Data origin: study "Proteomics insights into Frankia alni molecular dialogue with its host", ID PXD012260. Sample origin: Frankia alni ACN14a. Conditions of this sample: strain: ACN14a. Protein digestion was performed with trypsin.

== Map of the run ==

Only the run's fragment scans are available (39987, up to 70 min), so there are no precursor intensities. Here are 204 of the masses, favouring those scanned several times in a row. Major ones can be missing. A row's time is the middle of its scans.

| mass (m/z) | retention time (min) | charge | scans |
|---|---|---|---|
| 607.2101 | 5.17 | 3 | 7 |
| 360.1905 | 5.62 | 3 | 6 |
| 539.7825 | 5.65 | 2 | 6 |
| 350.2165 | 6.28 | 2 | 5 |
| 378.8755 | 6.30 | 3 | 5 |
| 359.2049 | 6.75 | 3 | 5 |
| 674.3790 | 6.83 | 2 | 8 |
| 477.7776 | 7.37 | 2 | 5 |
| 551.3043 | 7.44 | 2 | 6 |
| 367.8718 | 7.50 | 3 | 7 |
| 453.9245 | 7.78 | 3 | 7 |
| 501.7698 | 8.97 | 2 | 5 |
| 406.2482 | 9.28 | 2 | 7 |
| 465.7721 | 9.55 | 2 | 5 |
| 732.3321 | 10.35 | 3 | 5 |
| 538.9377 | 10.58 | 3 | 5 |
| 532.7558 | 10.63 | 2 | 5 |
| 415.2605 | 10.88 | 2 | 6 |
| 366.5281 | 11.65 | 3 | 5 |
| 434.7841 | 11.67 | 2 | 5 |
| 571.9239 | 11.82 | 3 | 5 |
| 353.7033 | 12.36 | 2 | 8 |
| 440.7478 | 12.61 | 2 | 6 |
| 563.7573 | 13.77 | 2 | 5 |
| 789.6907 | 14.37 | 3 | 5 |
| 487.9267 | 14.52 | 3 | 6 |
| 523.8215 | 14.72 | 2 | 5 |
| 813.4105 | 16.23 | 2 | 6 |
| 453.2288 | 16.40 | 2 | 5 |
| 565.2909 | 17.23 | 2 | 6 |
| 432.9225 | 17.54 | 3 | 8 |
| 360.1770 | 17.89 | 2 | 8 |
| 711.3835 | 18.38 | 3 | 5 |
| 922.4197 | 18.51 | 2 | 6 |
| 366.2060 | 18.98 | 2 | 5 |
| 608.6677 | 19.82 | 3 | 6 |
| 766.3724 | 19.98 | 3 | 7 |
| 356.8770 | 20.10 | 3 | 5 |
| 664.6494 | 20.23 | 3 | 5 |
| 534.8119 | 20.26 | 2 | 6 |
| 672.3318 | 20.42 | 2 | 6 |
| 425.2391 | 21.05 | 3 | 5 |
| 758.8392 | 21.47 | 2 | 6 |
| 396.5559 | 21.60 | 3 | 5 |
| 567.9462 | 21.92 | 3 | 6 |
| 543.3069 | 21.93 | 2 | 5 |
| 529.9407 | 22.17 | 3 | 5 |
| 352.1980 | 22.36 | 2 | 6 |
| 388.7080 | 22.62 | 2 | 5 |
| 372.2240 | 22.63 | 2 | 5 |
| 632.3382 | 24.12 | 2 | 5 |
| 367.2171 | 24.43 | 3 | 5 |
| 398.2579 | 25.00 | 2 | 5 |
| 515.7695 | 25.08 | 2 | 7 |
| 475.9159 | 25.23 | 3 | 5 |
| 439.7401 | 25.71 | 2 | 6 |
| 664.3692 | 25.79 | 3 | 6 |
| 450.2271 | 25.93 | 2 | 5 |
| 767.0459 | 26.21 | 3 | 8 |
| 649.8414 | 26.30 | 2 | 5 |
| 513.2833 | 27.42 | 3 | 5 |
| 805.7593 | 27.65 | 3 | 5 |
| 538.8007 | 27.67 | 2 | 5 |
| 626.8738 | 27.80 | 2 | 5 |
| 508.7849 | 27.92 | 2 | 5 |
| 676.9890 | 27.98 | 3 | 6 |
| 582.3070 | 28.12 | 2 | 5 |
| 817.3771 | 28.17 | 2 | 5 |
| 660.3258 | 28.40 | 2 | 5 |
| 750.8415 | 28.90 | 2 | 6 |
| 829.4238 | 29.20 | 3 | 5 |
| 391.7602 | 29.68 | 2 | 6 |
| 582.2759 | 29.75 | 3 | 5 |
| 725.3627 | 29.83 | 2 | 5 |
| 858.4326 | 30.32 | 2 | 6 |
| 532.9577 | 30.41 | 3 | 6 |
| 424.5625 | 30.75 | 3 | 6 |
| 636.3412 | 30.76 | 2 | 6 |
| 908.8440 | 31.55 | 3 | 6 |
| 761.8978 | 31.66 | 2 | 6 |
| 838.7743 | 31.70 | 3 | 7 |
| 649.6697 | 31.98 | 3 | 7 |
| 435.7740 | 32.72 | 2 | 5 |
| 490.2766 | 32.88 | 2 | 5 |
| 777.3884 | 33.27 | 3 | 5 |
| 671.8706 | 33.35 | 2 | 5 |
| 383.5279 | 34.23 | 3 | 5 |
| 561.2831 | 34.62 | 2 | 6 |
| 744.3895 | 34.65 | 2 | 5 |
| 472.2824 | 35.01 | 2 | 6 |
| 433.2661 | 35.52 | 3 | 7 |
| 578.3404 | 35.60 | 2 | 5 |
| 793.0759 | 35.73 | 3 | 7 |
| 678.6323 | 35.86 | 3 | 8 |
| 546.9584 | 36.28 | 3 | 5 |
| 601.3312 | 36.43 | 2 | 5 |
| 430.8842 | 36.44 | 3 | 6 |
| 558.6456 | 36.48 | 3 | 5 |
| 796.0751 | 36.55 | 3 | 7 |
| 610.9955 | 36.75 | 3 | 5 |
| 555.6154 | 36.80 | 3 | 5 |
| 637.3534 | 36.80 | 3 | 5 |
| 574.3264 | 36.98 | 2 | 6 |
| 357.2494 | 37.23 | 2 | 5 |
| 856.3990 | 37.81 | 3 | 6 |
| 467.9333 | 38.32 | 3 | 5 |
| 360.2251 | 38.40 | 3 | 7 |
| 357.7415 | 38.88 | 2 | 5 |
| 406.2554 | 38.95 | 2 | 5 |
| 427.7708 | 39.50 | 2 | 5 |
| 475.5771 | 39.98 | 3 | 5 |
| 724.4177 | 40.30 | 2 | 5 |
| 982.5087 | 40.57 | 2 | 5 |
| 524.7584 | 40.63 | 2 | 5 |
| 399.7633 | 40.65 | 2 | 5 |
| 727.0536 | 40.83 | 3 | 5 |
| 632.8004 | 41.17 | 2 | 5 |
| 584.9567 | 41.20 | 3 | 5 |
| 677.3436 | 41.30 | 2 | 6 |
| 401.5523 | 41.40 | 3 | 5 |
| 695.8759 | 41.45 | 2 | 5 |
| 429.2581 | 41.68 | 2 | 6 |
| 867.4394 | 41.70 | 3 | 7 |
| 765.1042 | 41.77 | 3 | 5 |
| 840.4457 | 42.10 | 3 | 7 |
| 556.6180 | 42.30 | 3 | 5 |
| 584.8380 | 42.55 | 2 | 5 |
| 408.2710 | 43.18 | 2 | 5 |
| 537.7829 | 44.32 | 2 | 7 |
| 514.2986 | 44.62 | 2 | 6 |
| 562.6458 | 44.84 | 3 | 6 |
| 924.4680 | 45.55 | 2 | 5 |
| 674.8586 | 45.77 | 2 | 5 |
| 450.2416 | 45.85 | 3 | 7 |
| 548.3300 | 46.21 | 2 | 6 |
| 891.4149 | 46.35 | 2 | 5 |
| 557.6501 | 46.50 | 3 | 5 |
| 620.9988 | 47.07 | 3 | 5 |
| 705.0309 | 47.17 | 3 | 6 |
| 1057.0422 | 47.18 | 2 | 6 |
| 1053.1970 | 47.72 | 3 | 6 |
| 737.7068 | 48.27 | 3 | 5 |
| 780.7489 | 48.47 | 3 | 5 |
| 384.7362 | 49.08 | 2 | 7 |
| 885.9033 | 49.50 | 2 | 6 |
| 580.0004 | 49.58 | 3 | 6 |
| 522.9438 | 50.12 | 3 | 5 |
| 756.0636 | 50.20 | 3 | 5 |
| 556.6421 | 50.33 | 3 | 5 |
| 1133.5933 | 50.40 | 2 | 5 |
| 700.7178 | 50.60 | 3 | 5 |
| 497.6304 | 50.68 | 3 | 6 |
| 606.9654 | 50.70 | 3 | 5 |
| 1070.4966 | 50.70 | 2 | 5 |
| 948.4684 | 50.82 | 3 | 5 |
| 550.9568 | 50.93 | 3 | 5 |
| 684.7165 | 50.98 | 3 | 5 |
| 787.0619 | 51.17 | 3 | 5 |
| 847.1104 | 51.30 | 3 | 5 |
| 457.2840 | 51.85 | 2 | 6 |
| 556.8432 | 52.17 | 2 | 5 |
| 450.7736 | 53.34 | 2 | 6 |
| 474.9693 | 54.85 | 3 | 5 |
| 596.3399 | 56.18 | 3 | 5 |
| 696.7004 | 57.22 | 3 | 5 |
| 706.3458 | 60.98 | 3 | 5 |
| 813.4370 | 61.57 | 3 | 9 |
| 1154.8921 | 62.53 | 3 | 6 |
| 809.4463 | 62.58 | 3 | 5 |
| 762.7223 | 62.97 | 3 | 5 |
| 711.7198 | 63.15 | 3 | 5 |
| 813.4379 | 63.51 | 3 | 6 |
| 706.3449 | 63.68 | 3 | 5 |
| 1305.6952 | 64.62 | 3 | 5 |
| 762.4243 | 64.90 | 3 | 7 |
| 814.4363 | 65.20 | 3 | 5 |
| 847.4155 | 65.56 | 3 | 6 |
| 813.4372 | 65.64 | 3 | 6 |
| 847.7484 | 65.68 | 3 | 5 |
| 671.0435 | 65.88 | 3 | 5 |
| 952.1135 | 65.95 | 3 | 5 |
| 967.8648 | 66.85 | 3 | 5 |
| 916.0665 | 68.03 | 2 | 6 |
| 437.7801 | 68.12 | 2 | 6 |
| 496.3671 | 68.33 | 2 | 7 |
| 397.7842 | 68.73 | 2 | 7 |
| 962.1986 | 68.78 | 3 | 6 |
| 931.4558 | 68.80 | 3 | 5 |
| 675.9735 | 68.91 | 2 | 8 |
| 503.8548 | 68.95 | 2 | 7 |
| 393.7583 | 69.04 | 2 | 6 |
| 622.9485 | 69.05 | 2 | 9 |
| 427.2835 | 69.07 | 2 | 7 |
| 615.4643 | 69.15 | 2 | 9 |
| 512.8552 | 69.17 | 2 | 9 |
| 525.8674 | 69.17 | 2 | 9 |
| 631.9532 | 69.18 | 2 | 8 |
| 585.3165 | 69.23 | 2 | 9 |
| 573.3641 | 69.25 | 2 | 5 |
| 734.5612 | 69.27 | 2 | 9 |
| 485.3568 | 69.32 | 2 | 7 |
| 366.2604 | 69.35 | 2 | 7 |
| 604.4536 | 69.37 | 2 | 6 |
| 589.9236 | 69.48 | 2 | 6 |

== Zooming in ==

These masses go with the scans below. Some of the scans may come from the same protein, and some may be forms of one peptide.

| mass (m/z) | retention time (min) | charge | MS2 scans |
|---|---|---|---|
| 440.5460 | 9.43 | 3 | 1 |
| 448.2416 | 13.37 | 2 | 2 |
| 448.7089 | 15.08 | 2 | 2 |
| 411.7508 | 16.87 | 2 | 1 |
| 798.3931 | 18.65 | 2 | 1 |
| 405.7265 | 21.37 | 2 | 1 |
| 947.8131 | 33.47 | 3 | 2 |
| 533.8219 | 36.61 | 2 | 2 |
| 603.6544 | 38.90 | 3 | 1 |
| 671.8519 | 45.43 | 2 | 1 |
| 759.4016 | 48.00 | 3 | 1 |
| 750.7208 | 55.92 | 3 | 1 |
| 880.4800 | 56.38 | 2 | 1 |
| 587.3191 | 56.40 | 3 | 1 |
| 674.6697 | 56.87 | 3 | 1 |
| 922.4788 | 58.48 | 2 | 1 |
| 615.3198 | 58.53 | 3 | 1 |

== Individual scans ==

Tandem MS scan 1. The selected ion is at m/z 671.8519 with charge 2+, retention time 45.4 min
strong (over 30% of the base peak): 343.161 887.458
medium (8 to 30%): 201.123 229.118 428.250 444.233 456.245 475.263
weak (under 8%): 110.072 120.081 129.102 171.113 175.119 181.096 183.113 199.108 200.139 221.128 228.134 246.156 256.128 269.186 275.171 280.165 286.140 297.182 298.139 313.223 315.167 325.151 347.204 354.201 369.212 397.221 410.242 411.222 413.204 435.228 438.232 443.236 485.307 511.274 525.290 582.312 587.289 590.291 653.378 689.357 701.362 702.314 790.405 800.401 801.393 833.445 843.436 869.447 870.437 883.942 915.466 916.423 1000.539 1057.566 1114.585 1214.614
Candidate: DLGGLPTVDGAATR (near certain)
Assignments: 887.46 (y(9)), 343.16 (b(4)), 475.26 (y(5)), 444.23 (y(9)++), 201.12 (a(2)), 428.25 (a(5)), 229.12 (b(2)), 456.25 (b(5)), 286.14 (b(3)), 590.29 (y(6)), 689.36 (y(7)), 790.41 (y(8)), 1114.59 (y(12)), 228.13 (internal-LGG), 171.11 (internal-LG), 175.12 (y(1)), 869.45 (y(9)-H2O), 199.11 (internal-PT), 315.17 (a(4)), 870.44 (y(9)-NH3), 325.15 (b(4)-H2O), 1057.57 (y(11)), 1000.54 (y(10)), 413.20 (internal-PTVD), 181.10 (internal-PT-H2O), 369.21 (internal-GLPT), 435.23 (y(9)-H2O++), 347.20 (y(3)), 438.23 (b(5)-H2O)

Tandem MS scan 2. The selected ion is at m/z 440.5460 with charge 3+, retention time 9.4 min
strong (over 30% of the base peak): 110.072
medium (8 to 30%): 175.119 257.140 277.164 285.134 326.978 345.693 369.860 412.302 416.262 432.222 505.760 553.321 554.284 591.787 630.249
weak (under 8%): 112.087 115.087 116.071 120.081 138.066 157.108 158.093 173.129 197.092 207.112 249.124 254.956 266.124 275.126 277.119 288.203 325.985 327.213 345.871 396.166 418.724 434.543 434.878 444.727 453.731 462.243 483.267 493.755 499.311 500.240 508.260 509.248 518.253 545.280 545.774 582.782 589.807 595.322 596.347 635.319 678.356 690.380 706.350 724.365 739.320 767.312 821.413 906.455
Candidate: HFETDHHQIR (near certain)
Assignments: 110.07 (immonium H), 553.32 (y(4)), 175.12 (y(1)), 277.16 (y(4)++), 416.26 (y(3)), 345.69 (y(5)++), 285.13 (b(2)), 630.25 (b(5)), 257.14 (a(2)), 591.79 (y(9)++), 120.08 (immonium F), 158.09 (y(1)-NH3), 288.20 (y(2)), 249.12 (internal-FE-CO), 509.25 (y(8)-H2O++), 453.73 (y(7)++), 434.88 (precursor-H2O+++ iso1), 582.78 (y(9)-H2O++), 112.09 (immonium R-NH3), 767.31 (b(6)), 396.17 (b(3)-H2O), 277.12 (internal-FE), 434.54 (precursor-H2O+++), 690.38 (y(5)), 906.46 (y(7)), 444.73 (y(7)-H2O++), 739.32 (a(6)), 157.11 (y(1)-H2O), 275.13 (internal-HH), 266.12 (internal-HQ), 518.25 (y(8)++)

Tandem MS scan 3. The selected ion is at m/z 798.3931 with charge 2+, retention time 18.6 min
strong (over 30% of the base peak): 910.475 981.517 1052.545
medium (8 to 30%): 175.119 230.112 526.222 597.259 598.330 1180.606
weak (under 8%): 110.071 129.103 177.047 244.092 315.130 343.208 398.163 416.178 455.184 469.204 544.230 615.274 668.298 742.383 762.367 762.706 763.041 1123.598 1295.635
Candidate: TAGADGAAAPAGSPGTPAR (near certain)
Assignments: 910.48 (y(10)), 981.52 (y(11)), 1052.55 (y(12)), 526.22 (b(7)-H2O), 230.11 (b(3)), 1180.61 (y(14)), 598.33 (y(6)), 597.26 (b(8)-H2O), 175.12 (y(1)), 1295.64 (y(15)), 343.21 (y(3)), 455.18 (b(6)-H2O), 668.30 (b(9)-H2O), 315.13 (internal-AGAD), 416.18 (b(5)), 615.27 (b(8)), 742.38 (y(8)), 544.23 (b(7)), 398.16 (b(5)-H2O), 244.09 (internal-GAD), 1123.60 (y(13))

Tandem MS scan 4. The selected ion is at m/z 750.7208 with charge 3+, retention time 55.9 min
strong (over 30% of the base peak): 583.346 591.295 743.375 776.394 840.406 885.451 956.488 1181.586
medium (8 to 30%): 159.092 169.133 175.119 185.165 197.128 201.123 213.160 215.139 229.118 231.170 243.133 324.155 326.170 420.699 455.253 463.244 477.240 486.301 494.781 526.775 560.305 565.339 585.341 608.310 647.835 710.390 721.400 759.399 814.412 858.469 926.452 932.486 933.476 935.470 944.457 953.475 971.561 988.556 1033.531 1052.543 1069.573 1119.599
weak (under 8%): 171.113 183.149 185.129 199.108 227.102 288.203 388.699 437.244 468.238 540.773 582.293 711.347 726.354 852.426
Candidate: TPFLDHELVELAAAC[Carbamidomethyl]PPELK (near certain)
Assignments: 583.35 (y(5)), 885.45 (y(8)), 1181.59 (b(10)), 591.30 (b(10)++), 743.38 (y(6)), 956.49 (y(9)), 814.41 (y(7)), 953.48 (b(8)), 185.17 (internal-LV-CO), 477.24 (b(8)++), 420.70 (b(7)++), 1052.54 (b(9)), 215.14 (internal-EL-CO), 526.78 (b(9)++), 647.84 (b(11)++), 213.16 (internal-LV), 324.16 (internal-PPE), 201.12 (internal-LD-CO), 229.12 (internal-LD), 935.47 (b(8)-H2O), 243.13 (internal-EL), 1069.57 (y(10)), 565.34 (y(5)-H2O), 199.11 (b(2)), 227.10 (internal-PE), 171.11 (a(2)), 185.13 (internal-LA), 582.29 (b(10)-H2O++), 726.35 (y(6)-NH3), 468.24 (b(8)-H2O++), 711.35 (b(6))

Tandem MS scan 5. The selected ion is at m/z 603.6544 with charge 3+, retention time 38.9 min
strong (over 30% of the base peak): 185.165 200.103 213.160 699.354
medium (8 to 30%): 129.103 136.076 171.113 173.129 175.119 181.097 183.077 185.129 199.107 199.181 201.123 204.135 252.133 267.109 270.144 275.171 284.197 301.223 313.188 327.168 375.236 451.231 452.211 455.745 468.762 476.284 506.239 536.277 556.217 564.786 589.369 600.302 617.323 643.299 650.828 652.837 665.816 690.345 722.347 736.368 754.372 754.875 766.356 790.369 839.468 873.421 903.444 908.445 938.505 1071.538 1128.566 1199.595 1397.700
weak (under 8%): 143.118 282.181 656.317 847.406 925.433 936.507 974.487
Candidate: VLAQPTAGPALFHC[Carbamidomethyl]AAGK (near certain)
Assignments: 185.17 (a(2)), 213.16 (b(2)), 699.35 (y(14)++), 200.10 (internal-AQ), 1071.54 (y(10)), 790.37 (y(7)), 643.30 (y(6)), 1128.57 (y(11)), 171.11 (internal-PT-CO), 600.30 (y(12)++), 284.20 (b(3)), 181.10 (internal-PT-H2O), 204.14 (y(2)), 564.79 (y(11)++), 1199.60 (y(12)), 650.83 (y(13)++), 506.24 (y(5)), 903.44 (y(8)), 252.13 (internal-PTA-H2O), 199.11 (internal-PT), 754.88 (y(15)-NH3++), 129.10 (y(1)-H2O), 536.28 (y(10)++), 1397.70 (y(14)), 690.35 (y(14)-H2O++), 327.17 (internal-QPT), 313.19 (internal-LAQ), 270.14 (internal-PTA), 185.13 (internal-LA), 754.37 (y(15)-H2O++), 275.17 (y(3)), 282.18 (internal-PAL), 974.49 (y(9))

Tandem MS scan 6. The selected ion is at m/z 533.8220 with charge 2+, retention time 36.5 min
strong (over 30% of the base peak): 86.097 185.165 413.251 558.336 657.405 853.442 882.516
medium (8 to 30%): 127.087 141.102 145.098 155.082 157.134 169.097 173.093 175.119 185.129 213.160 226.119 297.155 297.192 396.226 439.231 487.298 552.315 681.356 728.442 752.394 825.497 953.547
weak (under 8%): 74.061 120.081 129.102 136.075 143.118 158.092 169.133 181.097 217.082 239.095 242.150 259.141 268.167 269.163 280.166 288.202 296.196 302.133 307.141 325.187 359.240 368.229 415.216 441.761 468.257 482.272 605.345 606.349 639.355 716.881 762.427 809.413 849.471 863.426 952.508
Candidate: LAGPAVAQALR (near certain)
Assignments: 86.10 (immonium L/I), 558.34 (y(5)), 657.41 (y(6)), 413.25 (y(8)++), 882.52 (y(9)), 157.13 (a(2)), 226.12 (internal-AGP), 728.44 (y(7)), 175.12 (y(1)), 155.08 (internal-GP), 185.13 (b(2)), 487.30 (y(4)), 169.10 (internal-PA), 127.09 (internal-GP-CO), 825.50 (y(8)), 953.55 (y(10)), 141.10 (internal-PA-CO), 297.16 (internal-AGPA), 359.24 (y(3)), 242.15 (b(3)), 325.19 (internal-GPAV), 441.76 (y(9)++), 268.17 (internal-PAV), 288.20 (y(2)), 158.09 (y(1)-NH3)

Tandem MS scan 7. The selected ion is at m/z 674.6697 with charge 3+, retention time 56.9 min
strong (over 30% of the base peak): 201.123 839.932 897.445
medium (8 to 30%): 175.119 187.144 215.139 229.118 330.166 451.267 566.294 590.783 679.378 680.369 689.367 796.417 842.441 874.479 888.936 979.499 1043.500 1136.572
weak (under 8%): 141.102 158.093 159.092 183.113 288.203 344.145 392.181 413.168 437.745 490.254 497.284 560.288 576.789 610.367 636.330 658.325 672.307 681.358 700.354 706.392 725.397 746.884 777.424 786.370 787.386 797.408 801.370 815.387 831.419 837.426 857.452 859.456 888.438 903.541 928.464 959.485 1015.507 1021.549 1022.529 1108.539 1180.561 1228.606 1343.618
Candidate: DLDSVDRIEHYLDYLR (near certain)
Assignments: 201.12 (a(2)), 897.45 (y(14)++), 839.93 (y(13)++), 451.27 (y(3)), 842.44 (y(6)), 679.38 (y(5)), 1043.50 (b(9)), 175.12 (y(1)), 229.12 (b(2)), 566.29 (y(4)), 689.37 (y(10)++), 590.78 (b(10)++), 888.94 (y(14)-NH3++), 796.42 (y(12)++), 680.37 (y(10)-H2O++), 979.50 (y(7)), 490.25 (y(7)++), 746.88 (y(11)++), 344.15 (b(3)), 1343.62 (b(11)), 888.44 (y(14)-H2O++), 1180.56 (b(10)), 636.33 (y(15)+++), 786.37 (b(13)++), 831.42 (y(13)-NH3++), 560.29 (y(13)+++), 1015.51 (a(9)), 1108.54 (y(8)), 801.37 (b(7)), 392.18 (b(7)-H2O++), 288.20 (y(2)), 413.17 (b(4)-H2O), 158.09 (y(1)-NH3)

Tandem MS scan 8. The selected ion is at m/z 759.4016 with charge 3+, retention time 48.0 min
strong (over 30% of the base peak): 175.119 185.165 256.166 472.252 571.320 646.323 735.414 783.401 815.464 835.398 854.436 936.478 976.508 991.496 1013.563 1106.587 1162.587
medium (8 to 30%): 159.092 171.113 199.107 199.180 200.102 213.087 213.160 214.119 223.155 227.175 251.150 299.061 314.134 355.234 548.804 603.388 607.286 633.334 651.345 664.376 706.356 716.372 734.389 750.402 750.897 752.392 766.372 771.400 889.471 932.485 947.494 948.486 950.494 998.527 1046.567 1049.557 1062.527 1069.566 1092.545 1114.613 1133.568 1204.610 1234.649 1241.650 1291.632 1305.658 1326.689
Candidate: HILDATTPTPDTPTPDLTTLR (very likely)
Assignments: 1013.56 (y(9)), 815.46 (y(7)), 175.12 (y(1)), 314.13 (internal-TPD), 1326.69 (y(12)), 752.39 (b(7)), 734.39 (b(7)-H2O), 950.49 (b(9)), 251.15 (b(2)), 1114.61 (y(10)), 603.39 (y(5)), 223.16 (a(2)), 651.35 (b(6)), 548.80 (y(10)-H2O++), 932.49 (b(9)-H2O), 633.33 (b(6)-H2O)
Apparently also in the isolation window: AAAAQGIGIDELYAR [z=2] - 214.12 (b(3)), 766.37 (y(6)), 936.48 (y(8)), 1049.56 (y(9)), 1106.59 (y(10)), 1234.65 (y(11))

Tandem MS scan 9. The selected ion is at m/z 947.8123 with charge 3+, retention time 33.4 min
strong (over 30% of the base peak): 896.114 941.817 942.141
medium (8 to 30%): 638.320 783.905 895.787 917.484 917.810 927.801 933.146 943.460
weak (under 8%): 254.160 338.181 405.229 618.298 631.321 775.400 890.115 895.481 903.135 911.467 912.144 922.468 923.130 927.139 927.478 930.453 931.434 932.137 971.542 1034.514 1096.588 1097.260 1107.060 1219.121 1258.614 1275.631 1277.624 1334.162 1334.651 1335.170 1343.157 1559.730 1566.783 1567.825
Candidate: RPSYNRPTAPLTPDQLSC[Carbamidomethyl]RPEVMR (very likely)
Assignments: 942.14 (precursor-NH3+++), 941.82 (precursor-H2O+++), 783.91 (b(14)++), 638.32 (y(10)++), 1275.63 (y(10)), 1334.65 (y(23)-NH3++), 1034.51 (y(18)++), 631.32 (y(5)), 405.23 (y(3)), 1343.16 (y(23)++), 1566.78 (b(14)), 618.30 (b(5)), 254.16 (b(2)), 1219.12 (b(21)++), 1258.61 (y(10)-NH3), 1334.16 (b(23)++), 895.48 (b(16)-H2O++), 775.40 (b(14)-NH3++)

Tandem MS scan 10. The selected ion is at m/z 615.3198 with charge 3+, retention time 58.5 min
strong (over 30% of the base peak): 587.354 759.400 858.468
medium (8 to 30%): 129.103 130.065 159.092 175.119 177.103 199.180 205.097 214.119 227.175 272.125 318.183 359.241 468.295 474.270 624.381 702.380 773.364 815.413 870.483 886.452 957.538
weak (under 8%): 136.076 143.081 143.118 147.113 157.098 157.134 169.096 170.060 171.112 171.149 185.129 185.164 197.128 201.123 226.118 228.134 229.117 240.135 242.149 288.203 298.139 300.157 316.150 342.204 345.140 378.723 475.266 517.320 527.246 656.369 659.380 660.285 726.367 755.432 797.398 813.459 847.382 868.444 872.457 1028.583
Candidate: GFLAGVDAGWGGPAAWAIK (very likely)
Assignments: 159.09 (immonium W), 870.48 (y(9)), 177.10 (a(2)), 205.10 (b(2)), 129.10 (y(1)-H2O), 318.18 (b(3)), 813.46 (y(8)), 517.32 (y(4)), 147.11 (y(1)), 378.72 (y(7)++), 659.38 (y(6))

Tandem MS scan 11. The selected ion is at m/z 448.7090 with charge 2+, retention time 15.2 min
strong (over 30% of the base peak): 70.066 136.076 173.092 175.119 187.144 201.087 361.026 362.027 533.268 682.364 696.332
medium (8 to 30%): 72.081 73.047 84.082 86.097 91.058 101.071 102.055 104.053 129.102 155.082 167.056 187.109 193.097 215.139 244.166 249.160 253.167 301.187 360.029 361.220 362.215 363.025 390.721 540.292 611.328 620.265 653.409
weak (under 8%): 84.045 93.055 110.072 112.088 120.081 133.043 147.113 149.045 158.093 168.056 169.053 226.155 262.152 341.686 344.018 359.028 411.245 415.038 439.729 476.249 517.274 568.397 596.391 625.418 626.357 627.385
Candidate: AEYGDVSR (near certain)
Assignments: 136.08 (immonium Y), 173.09 (a(2)), 175.12 (y(1)), 533.27 (y(5)), 696.33 (y(6)), 201.09 (b(2)), 361.22 (y(3)), 102.06 (immonium E), 72.08 (immonium V), 262.15 (y(2)), 476.25 (y(4)), 112.09 (immonium R-NH3), 84.05 (immonium E-H2O), 158.09 (y(1)-NH3)

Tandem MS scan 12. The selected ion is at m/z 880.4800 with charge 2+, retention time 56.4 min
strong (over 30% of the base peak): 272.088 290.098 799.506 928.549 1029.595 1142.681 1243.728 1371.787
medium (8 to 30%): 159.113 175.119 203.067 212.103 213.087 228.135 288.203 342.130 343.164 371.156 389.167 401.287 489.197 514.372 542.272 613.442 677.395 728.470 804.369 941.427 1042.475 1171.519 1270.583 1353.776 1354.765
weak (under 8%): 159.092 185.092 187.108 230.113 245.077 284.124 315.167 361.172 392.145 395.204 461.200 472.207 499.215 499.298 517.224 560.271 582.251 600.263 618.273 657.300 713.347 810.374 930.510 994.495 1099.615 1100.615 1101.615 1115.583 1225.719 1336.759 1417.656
Candidate: SDSVQTLTEADVILLR (near certain)
Assignments: 1029.60 (y(9)), 1243.73 (y(11)), 272.09 (b(3)-H2O), 1142.68 (y(10)), 290.10 (b(3)), 928.55 (y(8)), 799.51 (y(7)), 1371.79 (y(12)), 175.12 (y(1)), 613.44 (y(5)), 371.16 (b(4)-H2O), 203.07 (b(2)), 401.29 (y(3)), 728.47 (y(6)), 1354.77 (y(12)-NH3), 514.37 (y(4)), 212.10 (internal-QT-H2O), 159.11 (internal-SV-CO), 389.17 (b(4)), 677.40 (y(12)-H2O++), 228.14 (internal-VQ), 288.20 (y(2)), 1353.78 (y(12)-H2O), 361.17 (a(4)), 230.11 (internal-QT), 187.11 (internal-SV), 600.26 (b(6)-H2O), 713.35 (b(7)-H2O), 618.27 (b(6)), 315.17 (internal-SVQ), 1225.72 (y(11)-H2O), 499.22 (b(5)-H2O), 517.22 (b(5))

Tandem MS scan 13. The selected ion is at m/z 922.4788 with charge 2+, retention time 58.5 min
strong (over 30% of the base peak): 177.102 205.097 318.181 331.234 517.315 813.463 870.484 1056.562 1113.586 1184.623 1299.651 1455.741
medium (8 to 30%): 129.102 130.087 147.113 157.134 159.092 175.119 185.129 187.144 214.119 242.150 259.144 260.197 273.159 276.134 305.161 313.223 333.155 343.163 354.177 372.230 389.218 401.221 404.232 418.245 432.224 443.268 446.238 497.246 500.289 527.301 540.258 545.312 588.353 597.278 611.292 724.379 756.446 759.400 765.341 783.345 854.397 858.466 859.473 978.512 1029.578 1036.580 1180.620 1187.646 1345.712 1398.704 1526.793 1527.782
The same neutral mass as scan 10, at another charge and at about the same time. Shared peaks include scan 10's b(2), b(3), y(1), y(4), y(8) and y(9).
Candidate: GFLAGVDAGWGGPAAWAIK (near certain)
Assignments: 870.48 (y(9)), 318.18 (b(3)), 1113.59 (y(11)), 1299.65 (y(13)), 517.32 (y(4)), 205.10 (b(2)), 813.46 (y(8)), 1184.62 (y(12)), 1056.56 (y(10)), 1455.74 (y(15)), 177.10 (a(2)), 331.23 (y(3)), 756.45 (y(7)), 147.11 (y(1)), 418.25 (a(5)), 588.35 (y(5)), 446.24 (b(5)), 260.20 (y(2)), 129.10 (y(1)-H2O), 343.16 (internal-AGVD), 159.09 (immonium W), 389.22 (b(4)), 185.13 (internal-LA), 500.29 (y(4)-NH3), 130.09 (y(1)-NH3), 527.30 (b(6)-H2O), 545.31 (b(6)), 242.15 (internal-LAG), 157.13 (internal-LA-CO), 313.22 (y(3)-H2O)

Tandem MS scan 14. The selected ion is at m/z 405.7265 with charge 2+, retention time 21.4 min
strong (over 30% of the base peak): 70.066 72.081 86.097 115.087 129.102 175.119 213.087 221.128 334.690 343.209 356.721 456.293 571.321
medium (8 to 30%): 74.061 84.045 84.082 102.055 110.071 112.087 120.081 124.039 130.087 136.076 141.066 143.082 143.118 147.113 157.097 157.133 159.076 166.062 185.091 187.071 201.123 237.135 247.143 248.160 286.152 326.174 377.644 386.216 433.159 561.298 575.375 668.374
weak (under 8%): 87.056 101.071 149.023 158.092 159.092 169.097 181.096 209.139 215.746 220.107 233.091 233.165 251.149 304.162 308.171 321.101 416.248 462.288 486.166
Candidate: AAPDLPAR (near certain)
Assignments: 334.69 (y(6)++), 70.07 (immonium P), 86.10 (immonium L/I), 456.29 (y(4)), 213.09 (internal-PD), 175.12 (y(1)), 343.21 (y(3)), 571.32 (y(5)), 115.09 (a(2)), 143.08 (b(2)), 185.09 (internal-PD-CO), 326.17 (y(6)-NH3++), 112.09 (immonium R-NH3), 668.37 (y(6)), 158.09 (y(1)-NH3), 169.10 (internal-AP)

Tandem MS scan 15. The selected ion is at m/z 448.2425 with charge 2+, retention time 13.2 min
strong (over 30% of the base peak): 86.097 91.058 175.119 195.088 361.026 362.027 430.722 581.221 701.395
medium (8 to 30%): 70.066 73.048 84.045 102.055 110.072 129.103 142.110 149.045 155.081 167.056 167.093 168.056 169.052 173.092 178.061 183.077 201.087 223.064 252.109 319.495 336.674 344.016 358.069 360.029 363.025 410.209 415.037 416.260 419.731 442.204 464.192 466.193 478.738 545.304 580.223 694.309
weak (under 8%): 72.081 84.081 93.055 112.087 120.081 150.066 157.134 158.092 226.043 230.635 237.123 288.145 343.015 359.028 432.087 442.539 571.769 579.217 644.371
Candidate: GHGVELGAR (near certain)
Assignments: 86.10 (immonium L/I), 195.09 (b(2)), 701.40 (y(7)), 175.12 (y(1)), 167.09 (a(2)), 110.07 (immonium H), 419.73 (y(8)++), 252.11 (b(3)), 102.06 (immonium E), 545.30 (y(5)), 84.05 (immonium E-H2O), 416.26 (y(4)), 644.37 (y(6)), 158.09 (y(1)-NH3), 72.08 (immonium V), 112.09 (immonium R-NH3)

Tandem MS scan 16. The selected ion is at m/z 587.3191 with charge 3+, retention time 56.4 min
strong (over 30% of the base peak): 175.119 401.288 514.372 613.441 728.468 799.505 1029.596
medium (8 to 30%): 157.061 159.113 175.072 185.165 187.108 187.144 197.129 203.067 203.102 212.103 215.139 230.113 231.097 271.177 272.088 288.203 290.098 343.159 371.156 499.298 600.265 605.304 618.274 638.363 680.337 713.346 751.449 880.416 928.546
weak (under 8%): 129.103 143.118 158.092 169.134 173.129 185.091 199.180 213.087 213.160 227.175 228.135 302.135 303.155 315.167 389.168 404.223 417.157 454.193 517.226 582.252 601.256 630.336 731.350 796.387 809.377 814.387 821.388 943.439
Same neutral mass as scan 12, at another charge and at about the same time. Shared peaks include scan 12's y(2), y(3), y(4), y(5), y(6), y(7), y(8) and y(9).
Candidate: SDSVQTLTEADVILLR (near certain)
Assignments: 514.37 (y(4)), 728.47 (y(6)), 401.29 (y(3)), 175.12 (y(1)), 799.51 (y(7)), 613.44 (y(5)), 1029.60 (y(9)), 928.55 (y(8)), 203.07 (b(2)), 288.20 (y(2)), 272.09 (b(3)-H2O), 231.10 (internal-TE), 187.11 (internal-SV), 290.10 (b(3)), 371.16 (b(4)-H2O), 175.07 (a(2)), 600.27 (b(6)-H2O), 185.17 (internal-VI-CO), 212.10 (internal-QT-H2O), 187.14 (internal-TL-CO), 203.10 (internal-TE-CO), 215.14 (internal-TL), 618.27 (b(6)), 197.13 (internal-TL-H2O), 713.35 (b(7)-H2O), 159.11 (internal-SV-CO), 271.18 (y(2)-NH3), 230.11 (internal-QT), 213.09 (internal-TE-H2O), 213.16 (internal-VI), 389.17 (b(4)), 517.23 (b(5)), 227.18 (internal-IL), 158.09 (y(1)-NH3), 199.18 (internal-IL-CO), 315.17 (internal-SVQ), 302.14 (internal-DSV), 228.14 (internal-VQ), 943.44 (b(9)-H2O)

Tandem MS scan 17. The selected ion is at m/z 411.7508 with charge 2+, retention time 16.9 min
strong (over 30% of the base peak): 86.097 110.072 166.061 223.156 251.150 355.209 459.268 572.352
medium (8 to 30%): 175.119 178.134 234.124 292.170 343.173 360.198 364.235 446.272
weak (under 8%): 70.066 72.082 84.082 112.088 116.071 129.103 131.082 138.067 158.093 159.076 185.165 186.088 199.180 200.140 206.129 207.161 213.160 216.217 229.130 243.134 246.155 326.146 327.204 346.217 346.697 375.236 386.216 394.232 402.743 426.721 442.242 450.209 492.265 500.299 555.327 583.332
Candidate: IHLVNAR (near certain)
Assignments: 355.21 (y(6)++), 572.35 (y(5)), 110.07 (immonium H), 251.15 (b(2)), 459.27 (y(4)), 223.16 (a(2)), 86.10 (immonium L/I), 175.12 (y(1)), 364.24 (b(3)), 360.20 (y(3)), 343.17 (y(3)-NH3), 72.08 (immonium V), 158.09 (y(1)-NH3), 185.17 (internal-LV-CO), 555.33 (y(5)-NH3), 229.13 (y(2)-NH3), 112.09 (immonium R-NH3), 346.70 (y(6)-NH3++), 213.16 (internal-LV), 186.09 (internal-NA), 442.24 (y(4)-NH3), 327.20 (internal-LVN), 402.74 (precursor-H2O++), 246.16 (y(2))

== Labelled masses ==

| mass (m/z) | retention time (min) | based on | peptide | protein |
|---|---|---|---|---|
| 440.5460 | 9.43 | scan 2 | HFETDHHQIR | asparagine synthase (glutamine-hydrolyzing) (Q0RHA1) |
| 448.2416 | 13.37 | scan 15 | GHGVELGAR | DAGKc domain-containing protein (Q0RD54) |
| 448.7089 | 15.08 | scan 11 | AEYGDVSR | DAGKc domain-containing protein (Q0RD54) |
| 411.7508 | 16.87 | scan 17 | IHLVNAR | Tyrosine specific protein phosphatases domain-containing protein (Q0RE18) |
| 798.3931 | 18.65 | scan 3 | TAGADGAAAPAGSPGTPAR | GntR-family transcriptional regulator (Q0RH94) |
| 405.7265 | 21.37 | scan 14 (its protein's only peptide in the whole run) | AAPDLPAR | ABC transporter ATP-binding protein (Q0RNM5) (rests on one peptide) |
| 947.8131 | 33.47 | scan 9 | RPSYNRPTAPLTPDQLSC[Carbamidomethyl]RPEVMR | Tyrosine specific protein phosphatases domain-containing protein (Q0RE18) |
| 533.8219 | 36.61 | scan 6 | LAGPAVAQALR | Tyrosine specific protein phosphatases domain-containing protein (Q0RE18) |
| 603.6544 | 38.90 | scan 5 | VLAQPTAGPALFHC[Carbamidomethyl]AAGK | Tyrosine specific protein phosphatases domain-containing protein (Q0RE18) |
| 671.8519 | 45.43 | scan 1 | DLGGLPTVDGAATR | Tyrosine specific protein phosphatases domain-containing protein (Q0RE18) |
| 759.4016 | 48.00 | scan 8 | HILDATTPTPDTPTPDLTTLR | GntR-family transcriptional regulator (Q0RH94) |
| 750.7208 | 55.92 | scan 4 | TPFLDHELVELAAAC[Carbamidomethyl]PPELK | asparagine synthase (glutamine-hydrolyzing) (Q0RHA1) |
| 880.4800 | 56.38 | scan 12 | SDSVQTLTEADVILLR | Tyrosine specific protein phosphatases domain-containing protein (Q0RE18) |
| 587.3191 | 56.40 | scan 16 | SDSVQTLTEADVILLR | Tyrosine specific protein phosphatases domain-containing protein (Q0RE18) |
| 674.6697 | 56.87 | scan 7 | DLDSVDRIEHYLDYLR | Tyrosine specific protein phosphatases domain-containing protein (Q0RE18) |
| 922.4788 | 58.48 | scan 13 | GFLAGVDAGWGGPAAWAIK | Tyrosine specific protein phosphatases domain-containing protein (Q0RE18) |
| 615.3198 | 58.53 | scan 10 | GFLAGVDAGWGGPAAWAIK | Tyrosine specific protein phosphatases domain-containing protein (Q0RE18) |

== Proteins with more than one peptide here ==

- Scans 1, 5, 6, 7, 9, 10, 12, 13, 16 and 17: 8 peptides of Tyrosine specific protein phosphatases domain-containing protein (FRAAL5664, Q0RE18). These scans cover residues 15-28, 35-50, 106-150, 182-188 and 192-234 of its 251 residues.
- Scans 2 and 4: 2 peptides of asparagine synthase (glutamine-hydrolyzing) (FRAAL4488, Q0RHA1). These scans cover residues 288-297 and 448-467 of its 567 residues.
- Scans 3 and 8: 2 peptides of GntR-family transcriptional regulator (FRAAL4495, Q0RH94). These scans cover residues 24-42 and 231-251 of its 299 residues.
- Scans 11 and 15: 2 peptides of DAGKc domain-containing protein (FRAAL5995, Q0RD54). These scans cover residues 59-67 and 149-156 of its 388 residues.